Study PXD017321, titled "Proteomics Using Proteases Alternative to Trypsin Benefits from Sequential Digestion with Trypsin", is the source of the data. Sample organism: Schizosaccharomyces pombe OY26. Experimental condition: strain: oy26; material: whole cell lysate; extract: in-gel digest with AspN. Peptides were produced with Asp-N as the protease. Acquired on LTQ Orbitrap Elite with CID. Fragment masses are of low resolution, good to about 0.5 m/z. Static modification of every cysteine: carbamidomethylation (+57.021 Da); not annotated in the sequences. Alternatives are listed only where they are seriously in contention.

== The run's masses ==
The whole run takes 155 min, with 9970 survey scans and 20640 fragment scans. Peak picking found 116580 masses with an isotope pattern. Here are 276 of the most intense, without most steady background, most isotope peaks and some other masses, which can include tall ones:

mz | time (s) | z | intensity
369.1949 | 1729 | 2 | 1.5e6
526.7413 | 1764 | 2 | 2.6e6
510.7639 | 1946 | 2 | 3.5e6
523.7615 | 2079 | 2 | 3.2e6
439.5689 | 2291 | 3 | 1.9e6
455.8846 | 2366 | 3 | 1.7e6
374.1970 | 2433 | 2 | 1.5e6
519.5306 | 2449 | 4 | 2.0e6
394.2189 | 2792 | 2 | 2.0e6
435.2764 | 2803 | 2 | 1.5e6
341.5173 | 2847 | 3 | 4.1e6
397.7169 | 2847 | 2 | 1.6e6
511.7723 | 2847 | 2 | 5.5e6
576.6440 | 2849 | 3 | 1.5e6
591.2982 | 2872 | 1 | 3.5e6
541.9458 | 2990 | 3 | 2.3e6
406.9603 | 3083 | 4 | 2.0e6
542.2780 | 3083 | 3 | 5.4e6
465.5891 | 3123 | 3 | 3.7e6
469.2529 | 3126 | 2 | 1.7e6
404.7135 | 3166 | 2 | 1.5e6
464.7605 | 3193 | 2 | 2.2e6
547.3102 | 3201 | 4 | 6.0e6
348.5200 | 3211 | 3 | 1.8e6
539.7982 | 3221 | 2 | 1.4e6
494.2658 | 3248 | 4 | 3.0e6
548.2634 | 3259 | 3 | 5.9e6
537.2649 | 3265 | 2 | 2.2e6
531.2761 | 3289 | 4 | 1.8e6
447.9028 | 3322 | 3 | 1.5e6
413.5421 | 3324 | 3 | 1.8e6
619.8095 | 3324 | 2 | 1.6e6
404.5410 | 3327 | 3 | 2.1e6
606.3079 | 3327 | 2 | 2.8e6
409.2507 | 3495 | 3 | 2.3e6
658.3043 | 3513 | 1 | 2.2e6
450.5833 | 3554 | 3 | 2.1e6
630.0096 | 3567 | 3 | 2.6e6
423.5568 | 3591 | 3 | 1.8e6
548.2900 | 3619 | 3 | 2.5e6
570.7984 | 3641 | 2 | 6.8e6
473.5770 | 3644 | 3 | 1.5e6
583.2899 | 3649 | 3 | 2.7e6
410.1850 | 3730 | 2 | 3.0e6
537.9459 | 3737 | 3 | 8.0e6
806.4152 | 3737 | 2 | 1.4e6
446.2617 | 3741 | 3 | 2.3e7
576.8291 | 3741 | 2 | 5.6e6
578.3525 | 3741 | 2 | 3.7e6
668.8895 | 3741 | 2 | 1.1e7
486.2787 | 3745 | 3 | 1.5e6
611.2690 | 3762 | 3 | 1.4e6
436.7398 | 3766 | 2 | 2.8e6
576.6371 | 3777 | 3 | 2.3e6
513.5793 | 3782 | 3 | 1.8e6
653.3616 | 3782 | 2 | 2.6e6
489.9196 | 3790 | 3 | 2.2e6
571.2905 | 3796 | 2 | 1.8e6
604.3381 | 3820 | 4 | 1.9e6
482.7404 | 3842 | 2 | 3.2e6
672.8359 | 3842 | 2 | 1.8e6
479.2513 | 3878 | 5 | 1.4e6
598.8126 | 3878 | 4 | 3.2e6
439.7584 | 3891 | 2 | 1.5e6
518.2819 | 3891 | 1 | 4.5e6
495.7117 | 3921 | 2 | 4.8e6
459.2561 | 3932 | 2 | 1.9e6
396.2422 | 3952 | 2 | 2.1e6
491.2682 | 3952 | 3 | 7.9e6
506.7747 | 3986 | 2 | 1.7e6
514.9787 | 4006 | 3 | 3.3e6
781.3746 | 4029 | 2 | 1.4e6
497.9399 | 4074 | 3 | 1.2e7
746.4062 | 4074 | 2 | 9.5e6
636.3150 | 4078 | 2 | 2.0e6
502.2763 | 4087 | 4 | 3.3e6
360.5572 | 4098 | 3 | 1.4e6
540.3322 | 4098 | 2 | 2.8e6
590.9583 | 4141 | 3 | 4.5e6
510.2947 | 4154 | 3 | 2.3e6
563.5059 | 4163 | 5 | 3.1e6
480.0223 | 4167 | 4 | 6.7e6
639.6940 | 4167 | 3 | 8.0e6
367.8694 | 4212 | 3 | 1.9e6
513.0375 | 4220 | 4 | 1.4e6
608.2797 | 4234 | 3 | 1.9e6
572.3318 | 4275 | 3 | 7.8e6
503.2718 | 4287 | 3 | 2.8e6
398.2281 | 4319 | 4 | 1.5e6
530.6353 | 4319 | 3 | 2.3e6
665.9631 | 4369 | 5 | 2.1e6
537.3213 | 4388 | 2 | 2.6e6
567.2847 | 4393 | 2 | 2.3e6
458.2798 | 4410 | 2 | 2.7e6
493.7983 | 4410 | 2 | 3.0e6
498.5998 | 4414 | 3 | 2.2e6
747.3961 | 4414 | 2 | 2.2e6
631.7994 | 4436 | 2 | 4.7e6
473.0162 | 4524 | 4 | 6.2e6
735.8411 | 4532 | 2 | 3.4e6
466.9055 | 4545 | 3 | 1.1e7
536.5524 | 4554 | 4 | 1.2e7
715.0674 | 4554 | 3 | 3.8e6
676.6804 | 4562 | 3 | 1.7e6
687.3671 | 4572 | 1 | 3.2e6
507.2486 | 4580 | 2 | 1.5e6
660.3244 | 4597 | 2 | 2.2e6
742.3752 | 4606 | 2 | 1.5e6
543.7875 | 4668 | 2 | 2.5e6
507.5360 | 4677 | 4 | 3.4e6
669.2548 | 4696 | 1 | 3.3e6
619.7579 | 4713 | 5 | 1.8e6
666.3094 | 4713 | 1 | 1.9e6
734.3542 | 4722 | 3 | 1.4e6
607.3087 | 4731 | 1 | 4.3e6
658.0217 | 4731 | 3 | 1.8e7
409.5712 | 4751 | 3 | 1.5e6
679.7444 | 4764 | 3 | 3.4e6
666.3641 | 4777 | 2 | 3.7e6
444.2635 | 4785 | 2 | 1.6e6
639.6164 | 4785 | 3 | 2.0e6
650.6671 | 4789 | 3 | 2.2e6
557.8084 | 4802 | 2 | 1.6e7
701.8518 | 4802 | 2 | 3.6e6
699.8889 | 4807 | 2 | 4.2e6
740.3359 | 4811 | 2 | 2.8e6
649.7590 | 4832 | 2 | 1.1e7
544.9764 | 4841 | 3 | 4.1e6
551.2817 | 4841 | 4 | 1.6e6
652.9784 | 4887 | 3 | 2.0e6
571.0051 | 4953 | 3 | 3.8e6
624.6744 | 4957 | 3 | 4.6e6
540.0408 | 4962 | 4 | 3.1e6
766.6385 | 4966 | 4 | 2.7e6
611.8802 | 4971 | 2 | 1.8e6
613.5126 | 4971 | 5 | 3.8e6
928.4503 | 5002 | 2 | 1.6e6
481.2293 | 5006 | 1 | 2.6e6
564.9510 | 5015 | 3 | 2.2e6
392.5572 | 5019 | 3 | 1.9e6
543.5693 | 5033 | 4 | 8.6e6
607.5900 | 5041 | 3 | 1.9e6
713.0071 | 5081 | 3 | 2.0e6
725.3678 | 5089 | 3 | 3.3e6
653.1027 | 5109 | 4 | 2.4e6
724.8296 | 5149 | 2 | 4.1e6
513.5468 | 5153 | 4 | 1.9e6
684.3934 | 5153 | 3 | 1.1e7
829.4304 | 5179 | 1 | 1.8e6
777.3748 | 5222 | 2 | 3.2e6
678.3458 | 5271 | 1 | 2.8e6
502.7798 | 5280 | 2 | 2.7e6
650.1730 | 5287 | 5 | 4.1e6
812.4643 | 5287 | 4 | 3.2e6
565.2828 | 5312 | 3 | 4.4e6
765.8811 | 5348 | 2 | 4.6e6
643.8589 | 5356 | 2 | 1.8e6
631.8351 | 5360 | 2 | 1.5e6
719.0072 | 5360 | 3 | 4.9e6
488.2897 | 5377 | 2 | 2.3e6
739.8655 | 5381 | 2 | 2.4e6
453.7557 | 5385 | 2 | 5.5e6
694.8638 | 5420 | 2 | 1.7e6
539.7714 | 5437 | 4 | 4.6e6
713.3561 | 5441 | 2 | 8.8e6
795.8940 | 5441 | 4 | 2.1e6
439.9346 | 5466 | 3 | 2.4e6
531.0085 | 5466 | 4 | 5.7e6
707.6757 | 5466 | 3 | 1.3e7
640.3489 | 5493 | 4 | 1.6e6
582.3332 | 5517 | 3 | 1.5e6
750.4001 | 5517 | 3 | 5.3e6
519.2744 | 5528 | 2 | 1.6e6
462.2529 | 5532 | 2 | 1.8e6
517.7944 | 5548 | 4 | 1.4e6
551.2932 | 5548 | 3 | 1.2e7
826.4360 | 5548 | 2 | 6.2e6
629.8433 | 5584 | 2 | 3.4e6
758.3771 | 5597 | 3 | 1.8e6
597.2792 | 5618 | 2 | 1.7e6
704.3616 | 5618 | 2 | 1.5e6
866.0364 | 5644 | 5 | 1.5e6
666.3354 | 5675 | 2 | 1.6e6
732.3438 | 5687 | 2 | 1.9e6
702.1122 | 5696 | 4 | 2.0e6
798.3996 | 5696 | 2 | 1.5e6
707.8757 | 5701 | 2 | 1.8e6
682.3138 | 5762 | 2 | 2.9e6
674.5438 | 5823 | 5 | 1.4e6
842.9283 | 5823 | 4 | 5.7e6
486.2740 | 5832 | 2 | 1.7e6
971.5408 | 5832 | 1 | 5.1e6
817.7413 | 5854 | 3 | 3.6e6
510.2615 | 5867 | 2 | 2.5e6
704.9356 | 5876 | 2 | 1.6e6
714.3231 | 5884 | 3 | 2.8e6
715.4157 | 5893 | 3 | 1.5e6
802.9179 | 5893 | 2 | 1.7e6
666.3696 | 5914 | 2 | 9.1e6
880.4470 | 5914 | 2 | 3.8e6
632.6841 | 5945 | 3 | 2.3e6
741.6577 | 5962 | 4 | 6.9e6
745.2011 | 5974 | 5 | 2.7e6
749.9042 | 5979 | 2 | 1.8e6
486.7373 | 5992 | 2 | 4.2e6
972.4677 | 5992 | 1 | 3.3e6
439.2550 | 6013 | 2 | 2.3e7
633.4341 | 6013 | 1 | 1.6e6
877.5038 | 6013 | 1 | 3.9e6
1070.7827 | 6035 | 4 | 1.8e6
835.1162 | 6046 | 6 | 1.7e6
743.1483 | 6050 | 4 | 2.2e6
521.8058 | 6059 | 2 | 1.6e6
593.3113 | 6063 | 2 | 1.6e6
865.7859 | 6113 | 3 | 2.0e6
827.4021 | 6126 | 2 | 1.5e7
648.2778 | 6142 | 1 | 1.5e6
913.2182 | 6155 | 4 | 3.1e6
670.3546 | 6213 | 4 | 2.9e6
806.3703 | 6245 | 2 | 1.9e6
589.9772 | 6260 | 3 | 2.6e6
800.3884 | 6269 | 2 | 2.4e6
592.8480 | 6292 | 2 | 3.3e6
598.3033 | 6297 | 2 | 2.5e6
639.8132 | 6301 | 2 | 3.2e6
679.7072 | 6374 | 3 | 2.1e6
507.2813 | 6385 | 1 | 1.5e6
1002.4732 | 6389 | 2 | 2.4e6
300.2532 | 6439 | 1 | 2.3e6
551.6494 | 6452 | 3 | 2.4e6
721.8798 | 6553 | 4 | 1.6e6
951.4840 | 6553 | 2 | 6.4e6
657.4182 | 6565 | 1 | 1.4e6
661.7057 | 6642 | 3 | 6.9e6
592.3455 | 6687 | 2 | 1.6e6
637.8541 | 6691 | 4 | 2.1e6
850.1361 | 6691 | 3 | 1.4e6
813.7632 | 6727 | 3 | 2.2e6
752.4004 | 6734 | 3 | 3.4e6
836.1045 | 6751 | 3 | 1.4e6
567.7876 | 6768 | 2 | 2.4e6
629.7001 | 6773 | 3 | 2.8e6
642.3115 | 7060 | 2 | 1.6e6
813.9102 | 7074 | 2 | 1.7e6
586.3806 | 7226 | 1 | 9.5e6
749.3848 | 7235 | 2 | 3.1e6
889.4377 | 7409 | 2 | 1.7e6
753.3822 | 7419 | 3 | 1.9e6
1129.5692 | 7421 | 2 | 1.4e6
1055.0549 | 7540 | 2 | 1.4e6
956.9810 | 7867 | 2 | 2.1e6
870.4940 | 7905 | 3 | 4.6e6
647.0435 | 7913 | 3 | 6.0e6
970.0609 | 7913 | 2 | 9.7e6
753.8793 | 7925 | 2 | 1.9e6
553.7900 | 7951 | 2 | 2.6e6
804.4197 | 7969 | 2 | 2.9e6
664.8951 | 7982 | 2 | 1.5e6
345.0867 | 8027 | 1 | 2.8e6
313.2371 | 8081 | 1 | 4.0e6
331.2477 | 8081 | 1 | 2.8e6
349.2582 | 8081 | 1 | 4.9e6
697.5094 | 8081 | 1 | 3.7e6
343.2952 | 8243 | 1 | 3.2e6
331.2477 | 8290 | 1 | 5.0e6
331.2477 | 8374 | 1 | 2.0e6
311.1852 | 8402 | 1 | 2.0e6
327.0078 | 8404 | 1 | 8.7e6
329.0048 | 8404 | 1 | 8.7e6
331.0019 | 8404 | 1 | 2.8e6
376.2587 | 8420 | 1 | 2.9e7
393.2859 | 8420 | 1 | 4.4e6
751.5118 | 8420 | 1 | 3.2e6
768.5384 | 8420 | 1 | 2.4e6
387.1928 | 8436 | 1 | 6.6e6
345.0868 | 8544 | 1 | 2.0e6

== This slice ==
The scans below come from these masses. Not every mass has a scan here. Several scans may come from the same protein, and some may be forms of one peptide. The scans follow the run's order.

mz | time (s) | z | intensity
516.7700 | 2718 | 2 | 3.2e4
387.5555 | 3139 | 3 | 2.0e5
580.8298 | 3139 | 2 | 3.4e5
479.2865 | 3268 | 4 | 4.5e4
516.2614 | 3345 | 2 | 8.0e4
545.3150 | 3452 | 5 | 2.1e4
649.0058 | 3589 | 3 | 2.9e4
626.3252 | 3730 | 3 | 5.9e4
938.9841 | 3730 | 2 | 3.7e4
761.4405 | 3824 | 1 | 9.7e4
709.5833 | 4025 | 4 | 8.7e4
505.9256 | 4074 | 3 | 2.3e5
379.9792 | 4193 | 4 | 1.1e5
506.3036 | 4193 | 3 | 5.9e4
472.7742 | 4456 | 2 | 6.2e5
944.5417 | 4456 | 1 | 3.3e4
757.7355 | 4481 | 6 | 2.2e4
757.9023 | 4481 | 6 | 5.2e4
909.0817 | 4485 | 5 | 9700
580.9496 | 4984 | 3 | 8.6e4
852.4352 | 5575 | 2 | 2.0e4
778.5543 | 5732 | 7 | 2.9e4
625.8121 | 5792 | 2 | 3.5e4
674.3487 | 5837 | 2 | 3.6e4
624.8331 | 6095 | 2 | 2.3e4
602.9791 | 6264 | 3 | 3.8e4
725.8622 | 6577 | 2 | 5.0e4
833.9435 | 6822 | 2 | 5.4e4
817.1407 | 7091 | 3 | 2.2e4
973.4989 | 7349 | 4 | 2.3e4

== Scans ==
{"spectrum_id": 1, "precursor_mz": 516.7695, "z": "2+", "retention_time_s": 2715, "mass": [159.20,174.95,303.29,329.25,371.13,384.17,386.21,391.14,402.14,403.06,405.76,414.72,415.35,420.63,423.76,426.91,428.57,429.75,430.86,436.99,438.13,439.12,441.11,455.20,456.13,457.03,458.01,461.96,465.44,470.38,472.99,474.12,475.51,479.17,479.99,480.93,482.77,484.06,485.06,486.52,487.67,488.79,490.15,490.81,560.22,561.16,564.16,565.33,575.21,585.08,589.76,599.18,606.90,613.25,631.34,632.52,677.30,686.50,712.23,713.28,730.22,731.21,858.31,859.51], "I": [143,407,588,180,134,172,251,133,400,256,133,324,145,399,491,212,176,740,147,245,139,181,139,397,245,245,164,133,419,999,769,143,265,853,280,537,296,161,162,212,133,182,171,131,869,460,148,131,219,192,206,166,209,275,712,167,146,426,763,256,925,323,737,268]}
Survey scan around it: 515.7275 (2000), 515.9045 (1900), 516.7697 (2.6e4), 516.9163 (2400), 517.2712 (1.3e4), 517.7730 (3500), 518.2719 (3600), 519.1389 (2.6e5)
Peak annotations:
y2: 174.95
y3: 303.29
y6: 560.22
y7: 631.34
y9++: 423.76
b5: 472.99
b8: 730.22
b9: 858.31
b9++: 429.75
b8-H2O: 712.23
y4-H2O or b4-H2O: 384.17
y4 or b4: 402.14
b7-H2O or y7-H2O: 613.25
b5 isotope: 474.12
y7 isotope: 632.52
b8-H2O isotope: 713.28
b8 isotope: 731.21
First choice: DASQAGTVKVG
P(correct): 0.99

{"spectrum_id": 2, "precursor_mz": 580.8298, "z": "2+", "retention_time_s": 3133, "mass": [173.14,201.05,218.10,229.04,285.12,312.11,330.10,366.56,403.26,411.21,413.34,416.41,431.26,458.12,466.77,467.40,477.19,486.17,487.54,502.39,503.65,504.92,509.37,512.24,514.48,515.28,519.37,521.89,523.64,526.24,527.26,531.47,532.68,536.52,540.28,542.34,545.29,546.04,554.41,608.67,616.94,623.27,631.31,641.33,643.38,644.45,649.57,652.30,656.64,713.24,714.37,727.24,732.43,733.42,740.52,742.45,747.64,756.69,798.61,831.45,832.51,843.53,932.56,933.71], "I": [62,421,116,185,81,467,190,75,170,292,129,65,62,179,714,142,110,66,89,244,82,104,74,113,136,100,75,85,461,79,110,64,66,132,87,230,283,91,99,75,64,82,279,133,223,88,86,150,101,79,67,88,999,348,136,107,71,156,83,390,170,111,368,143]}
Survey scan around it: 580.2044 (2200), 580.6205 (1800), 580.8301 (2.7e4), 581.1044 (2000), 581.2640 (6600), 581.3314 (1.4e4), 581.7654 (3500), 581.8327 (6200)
Peak annotations:
y2: 218.10
y4: 403.26
y5: 502.39
y6: 631.31
y7: 732.43
y8: 831.45
y8++: 416.41
y9: 932.56
y9++: 466.77
y10++: 523.64
b2: 229.04
b3: 330.10
b3-H2O: 312.11
b4-H2O: 411.21
b5-H2O: 512.24
b6-H2O: 641.33
a2: 201.05
y7 isotope: 733.42
y8 isotope: 832.51
y9 isotope: 933.71
First choice: DLTVTEVGKKA
P(correct): 0.99

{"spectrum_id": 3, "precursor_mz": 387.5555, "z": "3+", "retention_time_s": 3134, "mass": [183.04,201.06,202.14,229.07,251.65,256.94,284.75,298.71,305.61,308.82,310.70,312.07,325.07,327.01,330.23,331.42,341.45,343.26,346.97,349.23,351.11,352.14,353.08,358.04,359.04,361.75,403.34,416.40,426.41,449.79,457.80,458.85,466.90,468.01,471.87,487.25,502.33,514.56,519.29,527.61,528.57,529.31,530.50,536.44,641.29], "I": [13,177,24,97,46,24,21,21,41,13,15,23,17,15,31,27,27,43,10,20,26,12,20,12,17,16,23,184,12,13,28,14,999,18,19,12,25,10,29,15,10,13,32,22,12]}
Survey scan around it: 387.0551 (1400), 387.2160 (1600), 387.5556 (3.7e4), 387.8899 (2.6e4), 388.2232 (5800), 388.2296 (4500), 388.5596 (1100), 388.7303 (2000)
The same neutral mass as scan 2, at another charge and at about the same time. The peaks in common include scan 2's b2, y4, y5, y8++ and y9++.
Peak annotations:
y4: 403.34
y5: 502.33
y5++: 251.65
y8++: 416.40
y9++: 466.90
b2: 229.07
b5: 530.50
b10++: 536.44
a2 or y2-NH3: 201.06
First choice: DLTVTEVGKKA
P(correct): 0.99

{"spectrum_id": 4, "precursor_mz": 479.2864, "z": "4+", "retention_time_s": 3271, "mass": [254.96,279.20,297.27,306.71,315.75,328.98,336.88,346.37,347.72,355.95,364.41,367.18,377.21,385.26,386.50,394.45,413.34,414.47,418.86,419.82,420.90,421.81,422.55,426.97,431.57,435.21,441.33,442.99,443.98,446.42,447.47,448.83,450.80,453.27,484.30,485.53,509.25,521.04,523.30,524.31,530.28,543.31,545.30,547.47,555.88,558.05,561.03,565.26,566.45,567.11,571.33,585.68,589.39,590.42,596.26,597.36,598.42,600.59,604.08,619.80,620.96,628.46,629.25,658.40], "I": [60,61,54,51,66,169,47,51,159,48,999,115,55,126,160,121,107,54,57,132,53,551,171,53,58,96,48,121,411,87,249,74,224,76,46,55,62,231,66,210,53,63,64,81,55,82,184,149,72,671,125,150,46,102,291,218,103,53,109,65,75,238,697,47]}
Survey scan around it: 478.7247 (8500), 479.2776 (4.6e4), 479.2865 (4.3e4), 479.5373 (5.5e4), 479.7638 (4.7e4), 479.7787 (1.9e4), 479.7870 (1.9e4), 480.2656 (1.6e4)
Peak annotations: none
First choice: unknown

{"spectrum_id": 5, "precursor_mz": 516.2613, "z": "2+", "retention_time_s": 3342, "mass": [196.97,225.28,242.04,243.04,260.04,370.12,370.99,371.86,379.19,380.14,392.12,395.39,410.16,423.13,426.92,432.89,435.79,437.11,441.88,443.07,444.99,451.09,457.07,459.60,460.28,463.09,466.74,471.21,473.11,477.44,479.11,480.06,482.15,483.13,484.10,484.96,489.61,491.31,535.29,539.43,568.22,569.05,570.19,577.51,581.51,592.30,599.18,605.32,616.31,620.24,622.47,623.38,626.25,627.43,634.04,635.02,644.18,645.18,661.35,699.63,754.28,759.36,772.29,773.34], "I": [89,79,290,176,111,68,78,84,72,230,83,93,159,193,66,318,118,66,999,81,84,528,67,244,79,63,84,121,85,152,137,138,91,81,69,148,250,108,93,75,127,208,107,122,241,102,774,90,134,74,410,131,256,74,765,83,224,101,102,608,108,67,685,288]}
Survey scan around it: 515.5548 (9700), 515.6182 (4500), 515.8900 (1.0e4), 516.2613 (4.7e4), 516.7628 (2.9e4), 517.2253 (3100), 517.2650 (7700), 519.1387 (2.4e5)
Peak annotations:
y2: 260.04
y4: 535.29
y5: 622.47
y6: 759.36
b3: 410.16
b5: 644.18
b6: 772.29
y2-H2O: 242.04
y3-H2O: 370.12
b3-H2O: 392.12
b4-H2O: 479.11
b5-H2O: 626.25
b6-H2O: 754.28
y5 isotope: 623.38
b5-H2O isotope: 627.43
b5 isotope: 645.18
b6 isotope: 773.34
First choice: (ac)-TEHSFKQI
P(correct): 0.99

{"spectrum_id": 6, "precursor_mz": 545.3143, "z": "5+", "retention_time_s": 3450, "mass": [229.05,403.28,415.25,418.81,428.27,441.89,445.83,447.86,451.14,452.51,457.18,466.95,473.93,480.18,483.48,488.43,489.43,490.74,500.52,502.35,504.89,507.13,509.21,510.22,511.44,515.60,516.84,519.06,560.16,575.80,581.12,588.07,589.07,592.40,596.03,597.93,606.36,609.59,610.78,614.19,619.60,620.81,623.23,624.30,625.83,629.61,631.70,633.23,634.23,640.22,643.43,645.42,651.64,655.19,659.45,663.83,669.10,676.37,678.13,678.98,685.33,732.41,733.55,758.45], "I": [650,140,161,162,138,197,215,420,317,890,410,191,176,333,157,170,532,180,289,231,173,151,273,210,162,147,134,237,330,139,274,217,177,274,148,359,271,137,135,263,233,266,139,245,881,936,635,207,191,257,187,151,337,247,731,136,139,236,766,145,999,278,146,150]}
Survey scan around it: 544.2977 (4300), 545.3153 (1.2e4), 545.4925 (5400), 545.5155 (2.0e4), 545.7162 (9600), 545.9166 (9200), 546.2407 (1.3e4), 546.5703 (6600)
Compared with scan 2, this peptide measures about 1561.89 Da heavier. Shared peaks include that scan's y4, y5 and y7.
Peak annotations:
y4: 403.28
y5: 502.35
y7: 732.41
y12++: 629.61
y13++: 678.13
y13+++: 452.51
y18+++: 651.64
b6: 643.43
b12++: 685.33
b12+++: 457.18
b13+++: 489.43
b15+++: 560.16
b16+++: 597.93
b17+++ or y6: 631.70
First choice: DAKKAEKLRQSLPPDLTVTEVGKKA
P(correct): 0.99

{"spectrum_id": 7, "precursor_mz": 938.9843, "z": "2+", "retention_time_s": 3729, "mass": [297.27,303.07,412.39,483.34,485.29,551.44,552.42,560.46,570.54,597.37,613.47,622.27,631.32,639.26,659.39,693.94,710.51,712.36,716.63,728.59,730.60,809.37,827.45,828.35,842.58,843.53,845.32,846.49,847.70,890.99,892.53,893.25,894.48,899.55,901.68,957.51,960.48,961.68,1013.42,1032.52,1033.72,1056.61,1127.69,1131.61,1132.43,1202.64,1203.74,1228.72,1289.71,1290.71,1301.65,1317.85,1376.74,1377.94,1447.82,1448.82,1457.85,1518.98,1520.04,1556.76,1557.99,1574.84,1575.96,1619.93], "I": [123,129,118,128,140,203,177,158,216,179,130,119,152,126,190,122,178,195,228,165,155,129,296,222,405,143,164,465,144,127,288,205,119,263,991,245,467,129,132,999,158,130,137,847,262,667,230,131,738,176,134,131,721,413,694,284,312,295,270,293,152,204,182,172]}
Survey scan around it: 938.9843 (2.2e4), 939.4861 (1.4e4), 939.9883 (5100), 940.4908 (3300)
Against scan 1, this peptide measures about 844.43 Da heavier. Recurring here: that scan's y3, y6 and y7. Shifted by that mass: scan 1's b8 to 1574.84 (b17 here).
Peak annotations:
y3: 303.07
y6: 560.46
y7: 631.32
y9: 846.49
y11: 1032.52
y12: 1131.61
y13: 1202.64
y14: 1289.71
y15: 1376.74
y16: 1447.82
y18: 1619.93
b9: 845.32
b10: 960.48
b14++: 659.39
b17: 1574.84
b19++: 901.68
y5-H2O: 485.29
y7-H2O: 613.47
y10-H2O: 899.55
b5-H2O: 483.34
b9-H2O: 827.45
b11-H2O: 1013.42
b17-H2O: 1556.76
b10 isotope: 961.68
y11 isotope: 1033.72
y12 isotope: 1132.43
y13 isotope: 1203.74
y14 isotope: 1290.71
y16 isotope: 1448.82
b17 isotope: 1575.96
First choice: (ac)-SKTAASSAVDASQAGTVKVG
P(correct): 0.85
Other possibilities: SK(ac)TAASSAVDASQAGTVKVG, probability 0.15
The doubt is over which residue is modified.

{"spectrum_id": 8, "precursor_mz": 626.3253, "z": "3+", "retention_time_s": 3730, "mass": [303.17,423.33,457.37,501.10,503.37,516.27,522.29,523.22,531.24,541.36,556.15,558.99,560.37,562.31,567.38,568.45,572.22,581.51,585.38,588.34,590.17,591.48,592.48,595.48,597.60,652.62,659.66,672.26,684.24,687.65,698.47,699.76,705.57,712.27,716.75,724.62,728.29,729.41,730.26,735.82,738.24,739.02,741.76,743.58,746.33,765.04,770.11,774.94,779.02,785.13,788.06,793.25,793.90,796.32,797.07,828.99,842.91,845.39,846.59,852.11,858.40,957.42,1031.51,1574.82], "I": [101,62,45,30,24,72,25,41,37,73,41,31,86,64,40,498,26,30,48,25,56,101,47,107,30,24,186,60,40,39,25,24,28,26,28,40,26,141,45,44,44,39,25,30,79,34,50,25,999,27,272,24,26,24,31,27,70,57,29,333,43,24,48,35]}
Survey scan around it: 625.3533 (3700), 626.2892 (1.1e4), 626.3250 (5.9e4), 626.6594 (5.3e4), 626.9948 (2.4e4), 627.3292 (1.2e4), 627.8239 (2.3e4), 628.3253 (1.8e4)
Same neutral mass as scan 7, in a different charge state and at about the same time. Shared peaks include that scan's b9, b14++, b17, y3 and y6.
Peak annotations:
y3: 303.17
y5: 503.37
y6: 560.37
b6: 588.34
b8: 746.33
b9: 845.39
b9++: 423.33
b11: 1031.51
b11++: 516.27
b14++: 659.66
b16++: 738.24
b17: 1574.82
b17++: 788.06
b18++: 852.11
b18+++: 568.45
b8-H2O: 728.29
b17-H2O++: 779.02
b18-H2O++: 842.91
b19-H2O+++: 595.48
b16-H2O++ or b8-NH3: 729.41
First choice: (ac)-SKTAASSAVDASQAGTVKVG
P(correct): 0.99

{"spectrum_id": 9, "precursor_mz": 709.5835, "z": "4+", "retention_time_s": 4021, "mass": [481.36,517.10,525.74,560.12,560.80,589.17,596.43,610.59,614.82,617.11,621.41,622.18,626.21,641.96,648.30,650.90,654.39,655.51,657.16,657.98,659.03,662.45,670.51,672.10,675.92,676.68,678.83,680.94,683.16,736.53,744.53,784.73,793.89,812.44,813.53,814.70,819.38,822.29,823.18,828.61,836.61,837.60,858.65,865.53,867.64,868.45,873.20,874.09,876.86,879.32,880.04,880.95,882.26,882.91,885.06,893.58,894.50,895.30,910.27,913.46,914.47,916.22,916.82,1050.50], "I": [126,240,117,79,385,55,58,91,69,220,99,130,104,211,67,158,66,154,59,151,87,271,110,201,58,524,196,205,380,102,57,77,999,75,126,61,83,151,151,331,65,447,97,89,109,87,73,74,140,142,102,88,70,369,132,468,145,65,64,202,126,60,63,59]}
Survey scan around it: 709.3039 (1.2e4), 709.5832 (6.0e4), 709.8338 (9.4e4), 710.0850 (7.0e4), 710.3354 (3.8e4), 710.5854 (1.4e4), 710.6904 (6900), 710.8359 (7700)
Peak annotations: none
First choice: unidentified

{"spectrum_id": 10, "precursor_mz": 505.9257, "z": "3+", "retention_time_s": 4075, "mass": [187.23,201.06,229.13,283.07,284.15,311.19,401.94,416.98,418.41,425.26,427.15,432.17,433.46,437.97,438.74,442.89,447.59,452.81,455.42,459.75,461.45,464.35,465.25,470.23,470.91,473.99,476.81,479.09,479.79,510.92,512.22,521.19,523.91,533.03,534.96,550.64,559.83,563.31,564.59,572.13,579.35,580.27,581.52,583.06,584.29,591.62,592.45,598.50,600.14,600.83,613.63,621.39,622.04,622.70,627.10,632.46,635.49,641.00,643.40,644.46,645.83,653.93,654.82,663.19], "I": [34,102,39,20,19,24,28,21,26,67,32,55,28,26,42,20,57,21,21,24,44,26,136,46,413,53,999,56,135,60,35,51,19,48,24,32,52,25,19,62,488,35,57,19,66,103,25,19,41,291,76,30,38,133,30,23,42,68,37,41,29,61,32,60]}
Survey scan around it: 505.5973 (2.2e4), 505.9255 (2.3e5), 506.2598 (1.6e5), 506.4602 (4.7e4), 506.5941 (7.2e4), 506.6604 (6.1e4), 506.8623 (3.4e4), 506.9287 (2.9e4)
Peak annotations: none
First choice: unidentified

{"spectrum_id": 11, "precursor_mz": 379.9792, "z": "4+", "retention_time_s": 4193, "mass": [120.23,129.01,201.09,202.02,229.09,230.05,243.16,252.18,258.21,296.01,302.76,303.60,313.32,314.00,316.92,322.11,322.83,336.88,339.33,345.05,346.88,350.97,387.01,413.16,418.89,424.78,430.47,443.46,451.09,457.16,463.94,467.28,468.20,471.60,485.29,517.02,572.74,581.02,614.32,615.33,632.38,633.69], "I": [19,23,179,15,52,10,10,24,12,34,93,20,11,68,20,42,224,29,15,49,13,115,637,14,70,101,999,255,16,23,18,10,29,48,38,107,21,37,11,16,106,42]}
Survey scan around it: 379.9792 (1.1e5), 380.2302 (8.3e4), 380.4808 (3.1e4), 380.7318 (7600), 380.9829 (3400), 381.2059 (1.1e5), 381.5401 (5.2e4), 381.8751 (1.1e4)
Peak annotations:
y6++: 387.01
y7++: 443.46
y7+++: 296.01
y8++: 517.02
y8+++: 345.05
y9++: 581.02
y10+++: 430.47
b2: 229.09
b4: 485.29
b5: 632.38
y1-H2O: 129.01
a2: 201.09
First choice: DIKQFLEIARRK
P(correct): 0.99

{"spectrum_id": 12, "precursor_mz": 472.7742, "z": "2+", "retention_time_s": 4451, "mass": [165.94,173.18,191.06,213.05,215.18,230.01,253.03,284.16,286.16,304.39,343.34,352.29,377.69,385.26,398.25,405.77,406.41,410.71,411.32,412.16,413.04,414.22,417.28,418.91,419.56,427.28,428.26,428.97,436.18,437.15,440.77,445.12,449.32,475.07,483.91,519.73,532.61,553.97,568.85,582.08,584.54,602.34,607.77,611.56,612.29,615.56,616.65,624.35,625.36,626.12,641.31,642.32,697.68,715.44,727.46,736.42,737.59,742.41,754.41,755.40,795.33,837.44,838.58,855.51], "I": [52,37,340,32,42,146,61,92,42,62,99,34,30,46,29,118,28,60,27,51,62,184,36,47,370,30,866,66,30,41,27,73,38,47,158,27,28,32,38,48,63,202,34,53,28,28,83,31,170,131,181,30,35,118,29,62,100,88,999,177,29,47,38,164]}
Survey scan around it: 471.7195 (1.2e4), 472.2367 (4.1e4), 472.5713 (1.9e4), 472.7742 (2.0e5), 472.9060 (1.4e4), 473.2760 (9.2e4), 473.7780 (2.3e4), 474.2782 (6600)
Peak annotations:
y2: 191.06
y4: 417.28
y6: 602.34
y7: 715.44
b2: 230.01
b6: 641.31
b7: 754.41
b8: 855.51
b8++: 428.26
y3-H2O: 286.16
b2-NH3: 213.05
b6-NH3: 624.35
b7-H2O: 736.42
b8-H2O: 837.44
b6 isotope: 642.32
b7 isotope: 755.40
First choice: DNLKGLITA
P(correct): 0.95

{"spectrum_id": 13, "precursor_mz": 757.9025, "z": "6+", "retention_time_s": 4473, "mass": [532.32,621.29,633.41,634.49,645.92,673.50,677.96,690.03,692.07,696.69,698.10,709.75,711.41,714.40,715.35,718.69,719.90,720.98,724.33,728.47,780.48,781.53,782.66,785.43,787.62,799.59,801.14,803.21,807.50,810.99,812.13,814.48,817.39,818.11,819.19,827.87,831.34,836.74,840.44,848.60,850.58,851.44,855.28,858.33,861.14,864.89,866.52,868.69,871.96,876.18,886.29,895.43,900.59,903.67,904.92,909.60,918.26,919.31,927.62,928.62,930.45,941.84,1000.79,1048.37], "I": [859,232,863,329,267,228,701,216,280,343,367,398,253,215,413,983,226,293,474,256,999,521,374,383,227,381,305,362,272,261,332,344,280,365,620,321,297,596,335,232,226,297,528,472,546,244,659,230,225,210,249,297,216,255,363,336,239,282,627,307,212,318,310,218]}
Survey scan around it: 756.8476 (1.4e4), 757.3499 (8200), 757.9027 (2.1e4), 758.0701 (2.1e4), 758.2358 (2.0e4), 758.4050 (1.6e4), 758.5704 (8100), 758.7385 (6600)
Peak annotations:
y4: 532.32
y5: 633.41
y6: 780.48
y7: 927.62
b5: 621.29
b8-NH3: 930.45
y5 isotope: 634.49
y6 isotope: 781.53
y7 isotope: 928.62
First choice: DTFKEPTQRSAARKTVKKTFEEKYQSGKSAWFFTPLRF at M+1
P(correct): 0.90

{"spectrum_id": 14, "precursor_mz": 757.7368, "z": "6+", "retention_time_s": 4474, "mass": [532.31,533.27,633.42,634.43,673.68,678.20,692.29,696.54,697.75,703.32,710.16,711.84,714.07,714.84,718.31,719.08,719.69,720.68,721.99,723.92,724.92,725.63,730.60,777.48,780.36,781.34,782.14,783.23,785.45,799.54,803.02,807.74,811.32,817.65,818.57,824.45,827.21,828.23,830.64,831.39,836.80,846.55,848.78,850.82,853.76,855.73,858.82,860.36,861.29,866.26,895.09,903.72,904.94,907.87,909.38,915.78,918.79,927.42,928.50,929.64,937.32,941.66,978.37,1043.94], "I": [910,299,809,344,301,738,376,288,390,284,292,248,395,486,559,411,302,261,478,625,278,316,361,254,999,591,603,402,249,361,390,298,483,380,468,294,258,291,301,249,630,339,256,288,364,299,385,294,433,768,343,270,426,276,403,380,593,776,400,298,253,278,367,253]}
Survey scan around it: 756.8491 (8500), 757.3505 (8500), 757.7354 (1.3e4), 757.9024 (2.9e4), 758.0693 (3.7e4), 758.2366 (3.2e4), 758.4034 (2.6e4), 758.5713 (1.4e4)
Peak annotations:
y4: 532.31
y5: 633.42
y6: 780.36
y7: 927.42
b6: 718.31
y4 isotope: 533.27
y5 isotope: 634.43
y6 isotope: 781.34
y7 isotope: 928.50
First choice: DTFKEPTQRSAARKTVKKTFEEKYQSGKSAWFFTPLRF
P(correct): 0.90

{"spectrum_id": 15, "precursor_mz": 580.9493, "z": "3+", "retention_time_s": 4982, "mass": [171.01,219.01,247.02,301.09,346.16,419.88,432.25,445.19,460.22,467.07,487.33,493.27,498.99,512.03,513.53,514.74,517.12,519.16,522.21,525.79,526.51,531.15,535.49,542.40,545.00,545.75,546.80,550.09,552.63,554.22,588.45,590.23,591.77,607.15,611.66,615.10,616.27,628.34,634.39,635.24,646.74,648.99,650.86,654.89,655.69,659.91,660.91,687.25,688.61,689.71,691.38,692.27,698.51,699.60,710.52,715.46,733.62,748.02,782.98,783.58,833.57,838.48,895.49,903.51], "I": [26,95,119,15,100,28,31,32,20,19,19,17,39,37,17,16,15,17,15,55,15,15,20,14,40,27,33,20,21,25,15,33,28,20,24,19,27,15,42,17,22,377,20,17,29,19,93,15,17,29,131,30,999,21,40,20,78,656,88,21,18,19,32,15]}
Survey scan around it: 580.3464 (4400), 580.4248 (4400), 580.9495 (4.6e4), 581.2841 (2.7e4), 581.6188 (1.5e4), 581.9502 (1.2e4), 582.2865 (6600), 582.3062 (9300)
Peak annotations:
y4: 432.25
y6: 634.39
y7: 691.38
y8: 838.48
y8++: 419.88
y9: 895.49
y11++: 591.77
y12++: 648.99
y13++: 698.51
y14++: 748.02
b2: 247.02
b3: 346.16
b4: 445.19
b9++: 525.79
b10++: 554.22
b14++: 782.98
y6-H2O: 616.27
a2: 219.01
y6 isotope: 635.24
y7 isotope: 692.27
First choice: DMVVNRMGFGAMRVTG
P(correct): 0.99

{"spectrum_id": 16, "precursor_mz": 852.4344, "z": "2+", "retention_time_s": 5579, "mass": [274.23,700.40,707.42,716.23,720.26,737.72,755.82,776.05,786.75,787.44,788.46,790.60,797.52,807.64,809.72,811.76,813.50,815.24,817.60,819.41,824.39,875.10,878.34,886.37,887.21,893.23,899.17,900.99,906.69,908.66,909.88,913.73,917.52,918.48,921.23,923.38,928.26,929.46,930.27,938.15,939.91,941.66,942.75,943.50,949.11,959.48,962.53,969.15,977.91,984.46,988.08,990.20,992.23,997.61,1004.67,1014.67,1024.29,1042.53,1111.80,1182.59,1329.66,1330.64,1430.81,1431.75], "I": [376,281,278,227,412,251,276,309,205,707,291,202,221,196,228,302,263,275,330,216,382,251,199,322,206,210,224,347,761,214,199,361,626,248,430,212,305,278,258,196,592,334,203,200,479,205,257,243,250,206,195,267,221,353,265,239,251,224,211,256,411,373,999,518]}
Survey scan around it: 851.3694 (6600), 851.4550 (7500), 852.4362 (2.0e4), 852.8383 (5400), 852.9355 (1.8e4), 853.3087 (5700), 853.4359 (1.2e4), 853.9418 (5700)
Peak annotations:
y3: 274.23
y7: 707.42
y9: 917.52
y10: 1004.67
b6: 700.40
b7: 787.44
b9: 997.61
b11: 1182.59
b12: 1329.66
b13: 1430.81
b7 isotope: 788.46
y9 isotope: 918.48
b12 isotope: 1330.64
b13 isotope: 1431.75
First choice: DTIDRVSPINAFTPTG
P(correct): 0.99

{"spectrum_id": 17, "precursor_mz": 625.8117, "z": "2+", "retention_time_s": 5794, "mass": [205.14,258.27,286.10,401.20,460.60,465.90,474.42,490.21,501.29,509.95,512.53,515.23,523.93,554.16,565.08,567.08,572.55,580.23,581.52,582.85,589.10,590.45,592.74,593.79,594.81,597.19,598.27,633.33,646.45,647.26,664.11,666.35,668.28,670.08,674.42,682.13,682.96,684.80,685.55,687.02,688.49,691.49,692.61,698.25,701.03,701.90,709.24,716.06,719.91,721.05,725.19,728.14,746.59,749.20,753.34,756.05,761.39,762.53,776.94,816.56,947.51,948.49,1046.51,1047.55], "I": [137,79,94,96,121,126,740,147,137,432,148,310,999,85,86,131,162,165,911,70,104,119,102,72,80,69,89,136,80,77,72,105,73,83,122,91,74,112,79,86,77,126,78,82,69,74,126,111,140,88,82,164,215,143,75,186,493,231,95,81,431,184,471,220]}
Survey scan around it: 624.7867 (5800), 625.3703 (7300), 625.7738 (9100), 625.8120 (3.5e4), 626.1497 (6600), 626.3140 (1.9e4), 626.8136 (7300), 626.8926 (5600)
Peak annotations:
y2: 205.14
y4: 490.21
b6: 633.33
b7: 761.39
b8: 947.51
b8++: 474.42
b9: 1046.51
b9++: 523.93
b10++: 581.52
y3-H2O: 286.10
b7 isotope: 762.53
b8 isotope: 948.49
b9 isotope: 1047.55
First choice: DPLHGLQWVDA
P(correct): 0.99

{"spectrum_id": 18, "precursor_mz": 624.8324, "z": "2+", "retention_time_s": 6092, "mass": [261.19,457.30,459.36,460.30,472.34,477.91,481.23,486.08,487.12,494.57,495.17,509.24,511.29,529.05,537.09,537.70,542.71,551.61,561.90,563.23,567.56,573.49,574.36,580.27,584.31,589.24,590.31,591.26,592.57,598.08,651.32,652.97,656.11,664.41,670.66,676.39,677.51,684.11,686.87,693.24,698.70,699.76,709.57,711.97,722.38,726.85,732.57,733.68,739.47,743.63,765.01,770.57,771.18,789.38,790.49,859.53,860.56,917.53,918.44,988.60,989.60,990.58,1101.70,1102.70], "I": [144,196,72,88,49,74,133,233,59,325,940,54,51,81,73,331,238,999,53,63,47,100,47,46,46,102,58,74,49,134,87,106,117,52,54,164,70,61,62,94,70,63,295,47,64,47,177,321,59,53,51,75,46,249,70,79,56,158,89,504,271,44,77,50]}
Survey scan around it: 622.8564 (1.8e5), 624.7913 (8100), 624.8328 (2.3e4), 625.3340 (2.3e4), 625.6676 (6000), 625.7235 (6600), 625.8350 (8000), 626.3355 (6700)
Peak annotations:
y2: 261.19
y4: 460.30
y5: 573.49
y10++: 567.56
b5: 563.23
b6: 676.39
b7: 789.38
b8: 917.53
b9: 988.60
b9++: 495.17
b10: 1101.70
b10++: 551.61
y5 isotope: 574.36
b6 isotope: 677.51
b7 isotope: 790.49
b8 isotope: 918.44
b9 isotope: 989.60
b10 isotope: 1102.70
First choice: DRFSGLLQAIE
P(correct): 0.99

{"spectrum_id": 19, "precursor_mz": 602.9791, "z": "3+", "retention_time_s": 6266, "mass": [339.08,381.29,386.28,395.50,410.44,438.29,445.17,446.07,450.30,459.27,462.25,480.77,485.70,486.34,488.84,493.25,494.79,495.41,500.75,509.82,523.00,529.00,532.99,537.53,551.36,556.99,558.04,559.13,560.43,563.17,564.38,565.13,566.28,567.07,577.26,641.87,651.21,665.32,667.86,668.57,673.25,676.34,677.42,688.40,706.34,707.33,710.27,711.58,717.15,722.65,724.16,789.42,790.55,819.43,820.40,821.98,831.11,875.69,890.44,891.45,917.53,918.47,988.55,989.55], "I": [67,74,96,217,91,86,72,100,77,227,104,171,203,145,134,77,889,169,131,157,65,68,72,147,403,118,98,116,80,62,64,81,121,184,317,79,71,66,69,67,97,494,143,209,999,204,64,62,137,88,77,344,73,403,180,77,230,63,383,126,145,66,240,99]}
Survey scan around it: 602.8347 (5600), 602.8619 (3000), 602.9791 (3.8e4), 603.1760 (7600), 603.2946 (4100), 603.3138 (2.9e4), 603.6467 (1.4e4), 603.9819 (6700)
Compared with scan 18, the neutral mass is about 558.27 Da heavier. The peaks in common include scan 18's b5, b6, b7, b8, b9, b9++ and b10++. Shifted by that mass: that scan's y2 to 819.43 (y7 here).
Peak annotations:
y4: 462.25
y5: 577.26
y6: 706.34
y7: 819.43
y7++: 410.44
y8: 890.44
y8++: 446.07
y9++: 509.82
y10++: 566.28
b5: 563.17
b6: 676.34
b7: 789.42
b7++: 395.50
b8: 917.53
b8++: 459.27
b9: 988.55
b9++: 494.79
b10++: 551.36
b12++: 673.25
b13++: 717.15
b15++: 831.11
b8-H2O++: 450.30
b15-H2O++: 821.98
b6 isotope: 677.42
y6 isotope: 707.33
b7 isotope: 790.55
y7 isotope: 820.40
y8 isotope: 891.45
b8 isotope: 918.47
b9 isotope: 989.55
First choice: DRFSGLLQAIEDSDLK
P(correct): 0.99

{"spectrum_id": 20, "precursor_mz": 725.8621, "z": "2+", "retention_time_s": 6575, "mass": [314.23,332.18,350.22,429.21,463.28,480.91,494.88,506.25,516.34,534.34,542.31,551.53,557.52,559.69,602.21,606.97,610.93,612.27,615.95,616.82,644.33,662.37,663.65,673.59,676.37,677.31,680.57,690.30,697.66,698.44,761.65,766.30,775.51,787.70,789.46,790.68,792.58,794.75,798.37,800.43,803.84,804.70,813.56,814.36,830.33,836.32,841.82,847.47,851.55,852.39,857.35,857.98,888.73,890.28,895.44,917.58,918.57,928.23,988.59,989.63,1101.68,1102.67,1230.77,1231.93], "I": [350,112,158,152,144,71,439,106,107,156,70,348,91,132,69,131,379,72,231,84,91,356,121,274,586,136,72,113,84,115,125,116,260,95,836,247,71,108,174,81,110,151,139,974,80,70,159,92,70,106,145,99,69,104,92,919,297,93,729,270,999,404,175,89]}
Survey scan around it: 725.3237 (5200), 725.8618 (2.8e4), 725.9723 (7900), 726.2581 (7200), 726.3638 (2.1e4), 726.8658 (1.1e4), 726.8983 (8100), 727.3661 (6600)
Relative to scan 18, this peptide measures about 202.06 Da heavier. The peaks in common include scan 18's b6, b7, b8, b9, b9++, b10 and b10++. Shifted by that mass: that scan's y2 to 463.28 (y4 here), y4 to 662.37 (y6 here), y5 to 775.51 (y7 here).
Peak annotations:
y3: 350.22
y4: 463.28
y5: 534.34
y6: 662.37
y7: 775.51
y8: 888.73
b4: 506.25
b6: 676.37
b7: 789.46
b8: 917.58
b9: 988.59
b9++: 494.88
b10: 1101.68
b10++: 551.53
b11: 1230.77
b11++: 615.95
b12++: 673.59
y3-H2O: 332.18
y5-H2O: 516.34
y6-H2O: 644.33
b6 isotope: 677.31
b8 isotope: 918.57
b9 isotope: 989.63
b10 isotope: 1102.67
b11 isotope: 1231.93
First choice: DRFSGLLQAIEDS
P(correct): 0.99

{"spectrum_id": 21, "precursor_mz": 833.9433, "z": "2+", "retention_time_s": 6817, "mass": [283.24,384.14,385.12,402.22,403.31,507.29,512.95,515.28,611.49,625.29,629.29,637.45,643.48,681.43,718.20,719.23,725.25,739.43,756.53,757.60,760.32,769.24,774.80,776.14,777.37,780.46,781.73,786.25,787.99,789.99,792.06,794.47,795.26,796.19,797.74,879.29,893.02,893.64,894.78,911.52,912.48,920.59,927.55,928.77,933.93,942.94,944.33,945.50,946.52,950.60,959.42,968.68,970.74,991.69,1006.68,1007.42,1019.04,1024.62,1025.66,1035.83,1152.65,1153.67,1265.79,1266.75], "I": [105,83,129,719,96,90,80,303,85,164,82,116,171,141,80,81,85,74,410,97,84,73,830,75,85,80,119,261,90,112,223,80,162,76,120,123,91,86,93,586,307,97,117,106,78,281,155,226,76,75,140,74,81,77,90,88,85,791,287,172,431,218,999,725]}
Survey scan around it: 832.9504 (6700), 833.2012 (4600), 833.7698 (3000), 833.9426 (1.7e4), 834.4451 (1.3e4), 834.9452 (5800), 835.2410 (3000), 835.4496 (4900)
Peak annotations:
y4: 402.22
y5: 515.28
y6: 643.48
y7: 756.53
y9: 968.68
y13++: 719.23
b4: 385.12
b8: 911.52
b9: 1024.62
b10: 1152.65
b11: 1265.79
b14++: 774.80
y4-H2O: 384.14
y6-H2O: 625.29
y7-NH3: 739.43
y9-H2O: 950.60
b6-H2O: 681.43
b7-H2O: 794.47
b8-H2O: 893.64
b9-H2O: 1006.68
y4 isotope: 403.31
y7 isotope: 757.60
b8 isotope: 912.48
b9 isotope: 1025.66
b10 isotope: 1153.67
b11 isotope: 1266.75
First choice: DDGPKWLVIQLPNAT
P(correct): 0.99

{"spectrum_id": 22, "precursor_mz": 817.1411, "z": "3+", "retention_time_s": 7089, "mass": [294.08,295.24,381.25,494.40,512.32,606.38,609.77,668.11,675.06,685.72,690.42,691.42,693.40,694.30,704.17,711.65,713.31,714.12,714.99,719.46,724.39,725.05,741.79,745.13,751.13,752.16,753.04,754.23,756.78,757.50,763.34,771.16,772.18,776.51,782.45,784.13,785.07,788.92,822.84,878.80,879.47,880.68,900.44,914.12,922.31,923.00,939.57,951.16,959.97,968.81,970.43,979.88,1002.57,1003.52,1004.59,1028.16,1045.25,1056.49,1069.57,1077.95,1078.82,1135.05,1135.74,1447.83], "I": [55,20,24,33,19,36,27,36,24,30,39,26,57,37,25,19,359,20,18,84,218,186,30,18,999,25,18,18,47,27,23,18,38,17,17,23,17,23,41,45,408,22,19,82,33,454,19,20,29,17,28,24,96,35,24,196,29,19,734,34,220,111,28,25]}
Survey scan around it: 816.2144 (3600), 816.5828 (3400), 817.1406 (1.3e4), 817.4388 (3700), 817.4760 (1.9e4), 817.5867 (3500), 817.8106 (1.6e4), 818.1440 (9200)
Peak annotations:
y5: 606.38
y6: 693.40
y9: 1002.57
b12++: 668.11
b13: 1447.83
b13++: 724.39
b15++: 822.84
b16++: 879.47
b17++: 923.00
b20+++: 719.46
b21++: 1135.05
b20-H2O+++: 713.31
b20-H2O++ or b20-NH3++: 1069.57
y9 isotope: 1003.52
First choice: DITIHPTLSRSLIPVISPITIY
P(correct): 0.90

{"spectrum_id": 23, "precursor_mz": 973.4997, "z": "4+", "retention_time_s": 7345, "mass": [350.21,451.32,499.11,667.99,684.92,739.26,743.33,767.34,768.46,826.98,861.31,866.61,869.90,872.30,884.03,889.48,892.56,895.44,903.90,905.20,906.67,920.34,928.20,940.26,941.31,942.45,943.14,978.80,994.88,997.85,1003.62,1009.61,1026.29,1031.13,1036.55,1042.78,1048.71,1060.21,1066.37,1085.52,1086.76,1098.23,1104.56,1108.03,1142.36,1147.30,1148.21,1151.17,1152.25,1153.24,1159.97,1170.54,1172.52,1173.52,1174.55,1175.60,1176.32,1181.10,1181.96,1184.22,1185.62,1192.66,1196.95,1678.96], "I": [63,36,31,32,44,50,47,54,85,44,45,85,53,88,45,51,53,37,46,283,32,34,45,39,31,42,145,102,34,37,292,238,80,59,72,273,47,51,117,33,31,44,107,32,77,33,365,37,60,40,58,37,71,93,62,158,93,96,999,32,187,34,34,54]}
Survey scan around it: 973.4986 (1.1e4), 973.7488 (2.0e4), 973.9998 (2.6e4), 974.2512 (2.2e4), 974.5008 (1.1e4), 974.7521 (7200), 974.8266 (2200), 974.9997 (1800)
Peak annotations: none
First choice: unassigned

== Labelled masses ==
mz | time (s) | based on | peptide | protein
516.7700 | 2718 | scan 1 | DASQAGTVKVG | SPBC215.11c
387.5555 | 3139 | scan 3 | DLTVTEVGKKA | rpl3801
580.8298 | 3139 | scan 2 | DLTVTEVGKKA | rpl3801
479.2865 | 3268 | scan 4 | no label | -
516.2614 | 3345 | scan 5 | (ac)-TEHSFKQI | aes1
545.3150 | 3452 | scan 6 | DAKKAEKLRQSLPPDLTVTEVGKKA | rpl3801
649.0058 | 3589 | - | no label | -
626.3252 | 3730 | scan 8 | (ac)-SKTAASSAVDASQAGTVKVG | SPBC215.11c
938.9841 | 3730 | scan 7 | (ac)-SKTAASSAVDASQAGTVKVG (site uncertain) | SPBC215.11c
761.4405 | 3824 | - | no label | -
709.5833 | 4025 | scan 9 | no label | -
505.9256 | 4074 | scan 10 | no label | -
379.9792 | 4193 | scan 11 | DIKQFLEIARRK | rpl3801
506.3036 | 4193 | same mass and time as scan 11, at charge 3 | DIKQFLEIARRK | rpl3801
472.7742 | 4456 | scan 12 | DNLKGLITA | rpl2701
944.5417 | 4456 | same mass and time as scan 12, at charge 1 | DNLKGLITA | rpl2701
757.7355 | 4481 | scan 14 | DTFKEPTQRSAARKTVKKTFEEKYQSGKSAWFFTPLRF | rpl2701
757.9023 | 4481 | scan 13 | DTFKEPTQRSAARKTVKKTFEEKYQSGKSAWFFTPLRF at M+1 | rpl2701
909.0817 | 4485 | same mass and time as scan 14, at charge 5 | DTFKEPTQRSAARKTVKKTFEEKYQSGKSAWFFTPLRF | rpl2701
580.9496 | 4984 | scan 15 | DMVVNRMGFGAMRVTG | SPBC215.11c
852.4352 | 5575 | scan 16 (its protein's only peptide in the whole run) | DTIDRVSPINAFTPTG | pmd1 (rests on one peptide)
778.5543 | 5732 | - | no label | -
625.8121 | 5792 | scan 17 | DPLHGLQWVDA | isn1
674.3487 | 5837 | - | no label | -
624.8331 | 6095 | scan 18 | DRFSGLLQAIE | isn1
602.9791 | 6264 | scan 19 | DRFSGLLQAIEDSDLK | isn1
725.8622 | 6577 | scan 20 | DRFSGLLQAIEDS | isn1
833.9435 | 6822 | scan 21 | DDGPKWLVIQLPNAT | aes1
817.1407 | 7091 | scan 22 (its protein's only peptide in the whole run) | DITIHPTLSRSLIPVISPITIY | bun62 (rests on one peptide)
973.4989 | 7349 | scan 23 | no label | -

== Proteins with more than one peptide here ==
- Scans 1, 7, 8 and 15: 3 peptides of Uncharacterized oxidoreductase C215.11c (SPBC215.11c, O94315). These scans cover residues 2-37 of its 306 residues.
- Scans 2, 3, 6 and 11: 3 peptides of Large ribosomal subunit protein eL38A (rpl3801, Q9USR7). These scans cover residues 7-18 and 50-74 of its 74 residues.
- Scans 5 and 21: 2 peptides of Antisense-enhancing sequence 1 (aes1, Q8NIL3). These scans cover residues 2-9 and 163-177 of its 296 residues.
- Scans 12, 13 and 14: 2 peptides of Large ribosomal subunit protein eL27A (rpl2701, O14388). These scans cover residues 90-136 of its 136 residues.
- Scans 17, 18, 19 and 20: 4 peptides of IMP-specific 5'-nucleotidase 1 (isn1, O14349). These scans cover residues 197-212 and 233-243 of its 405 residues.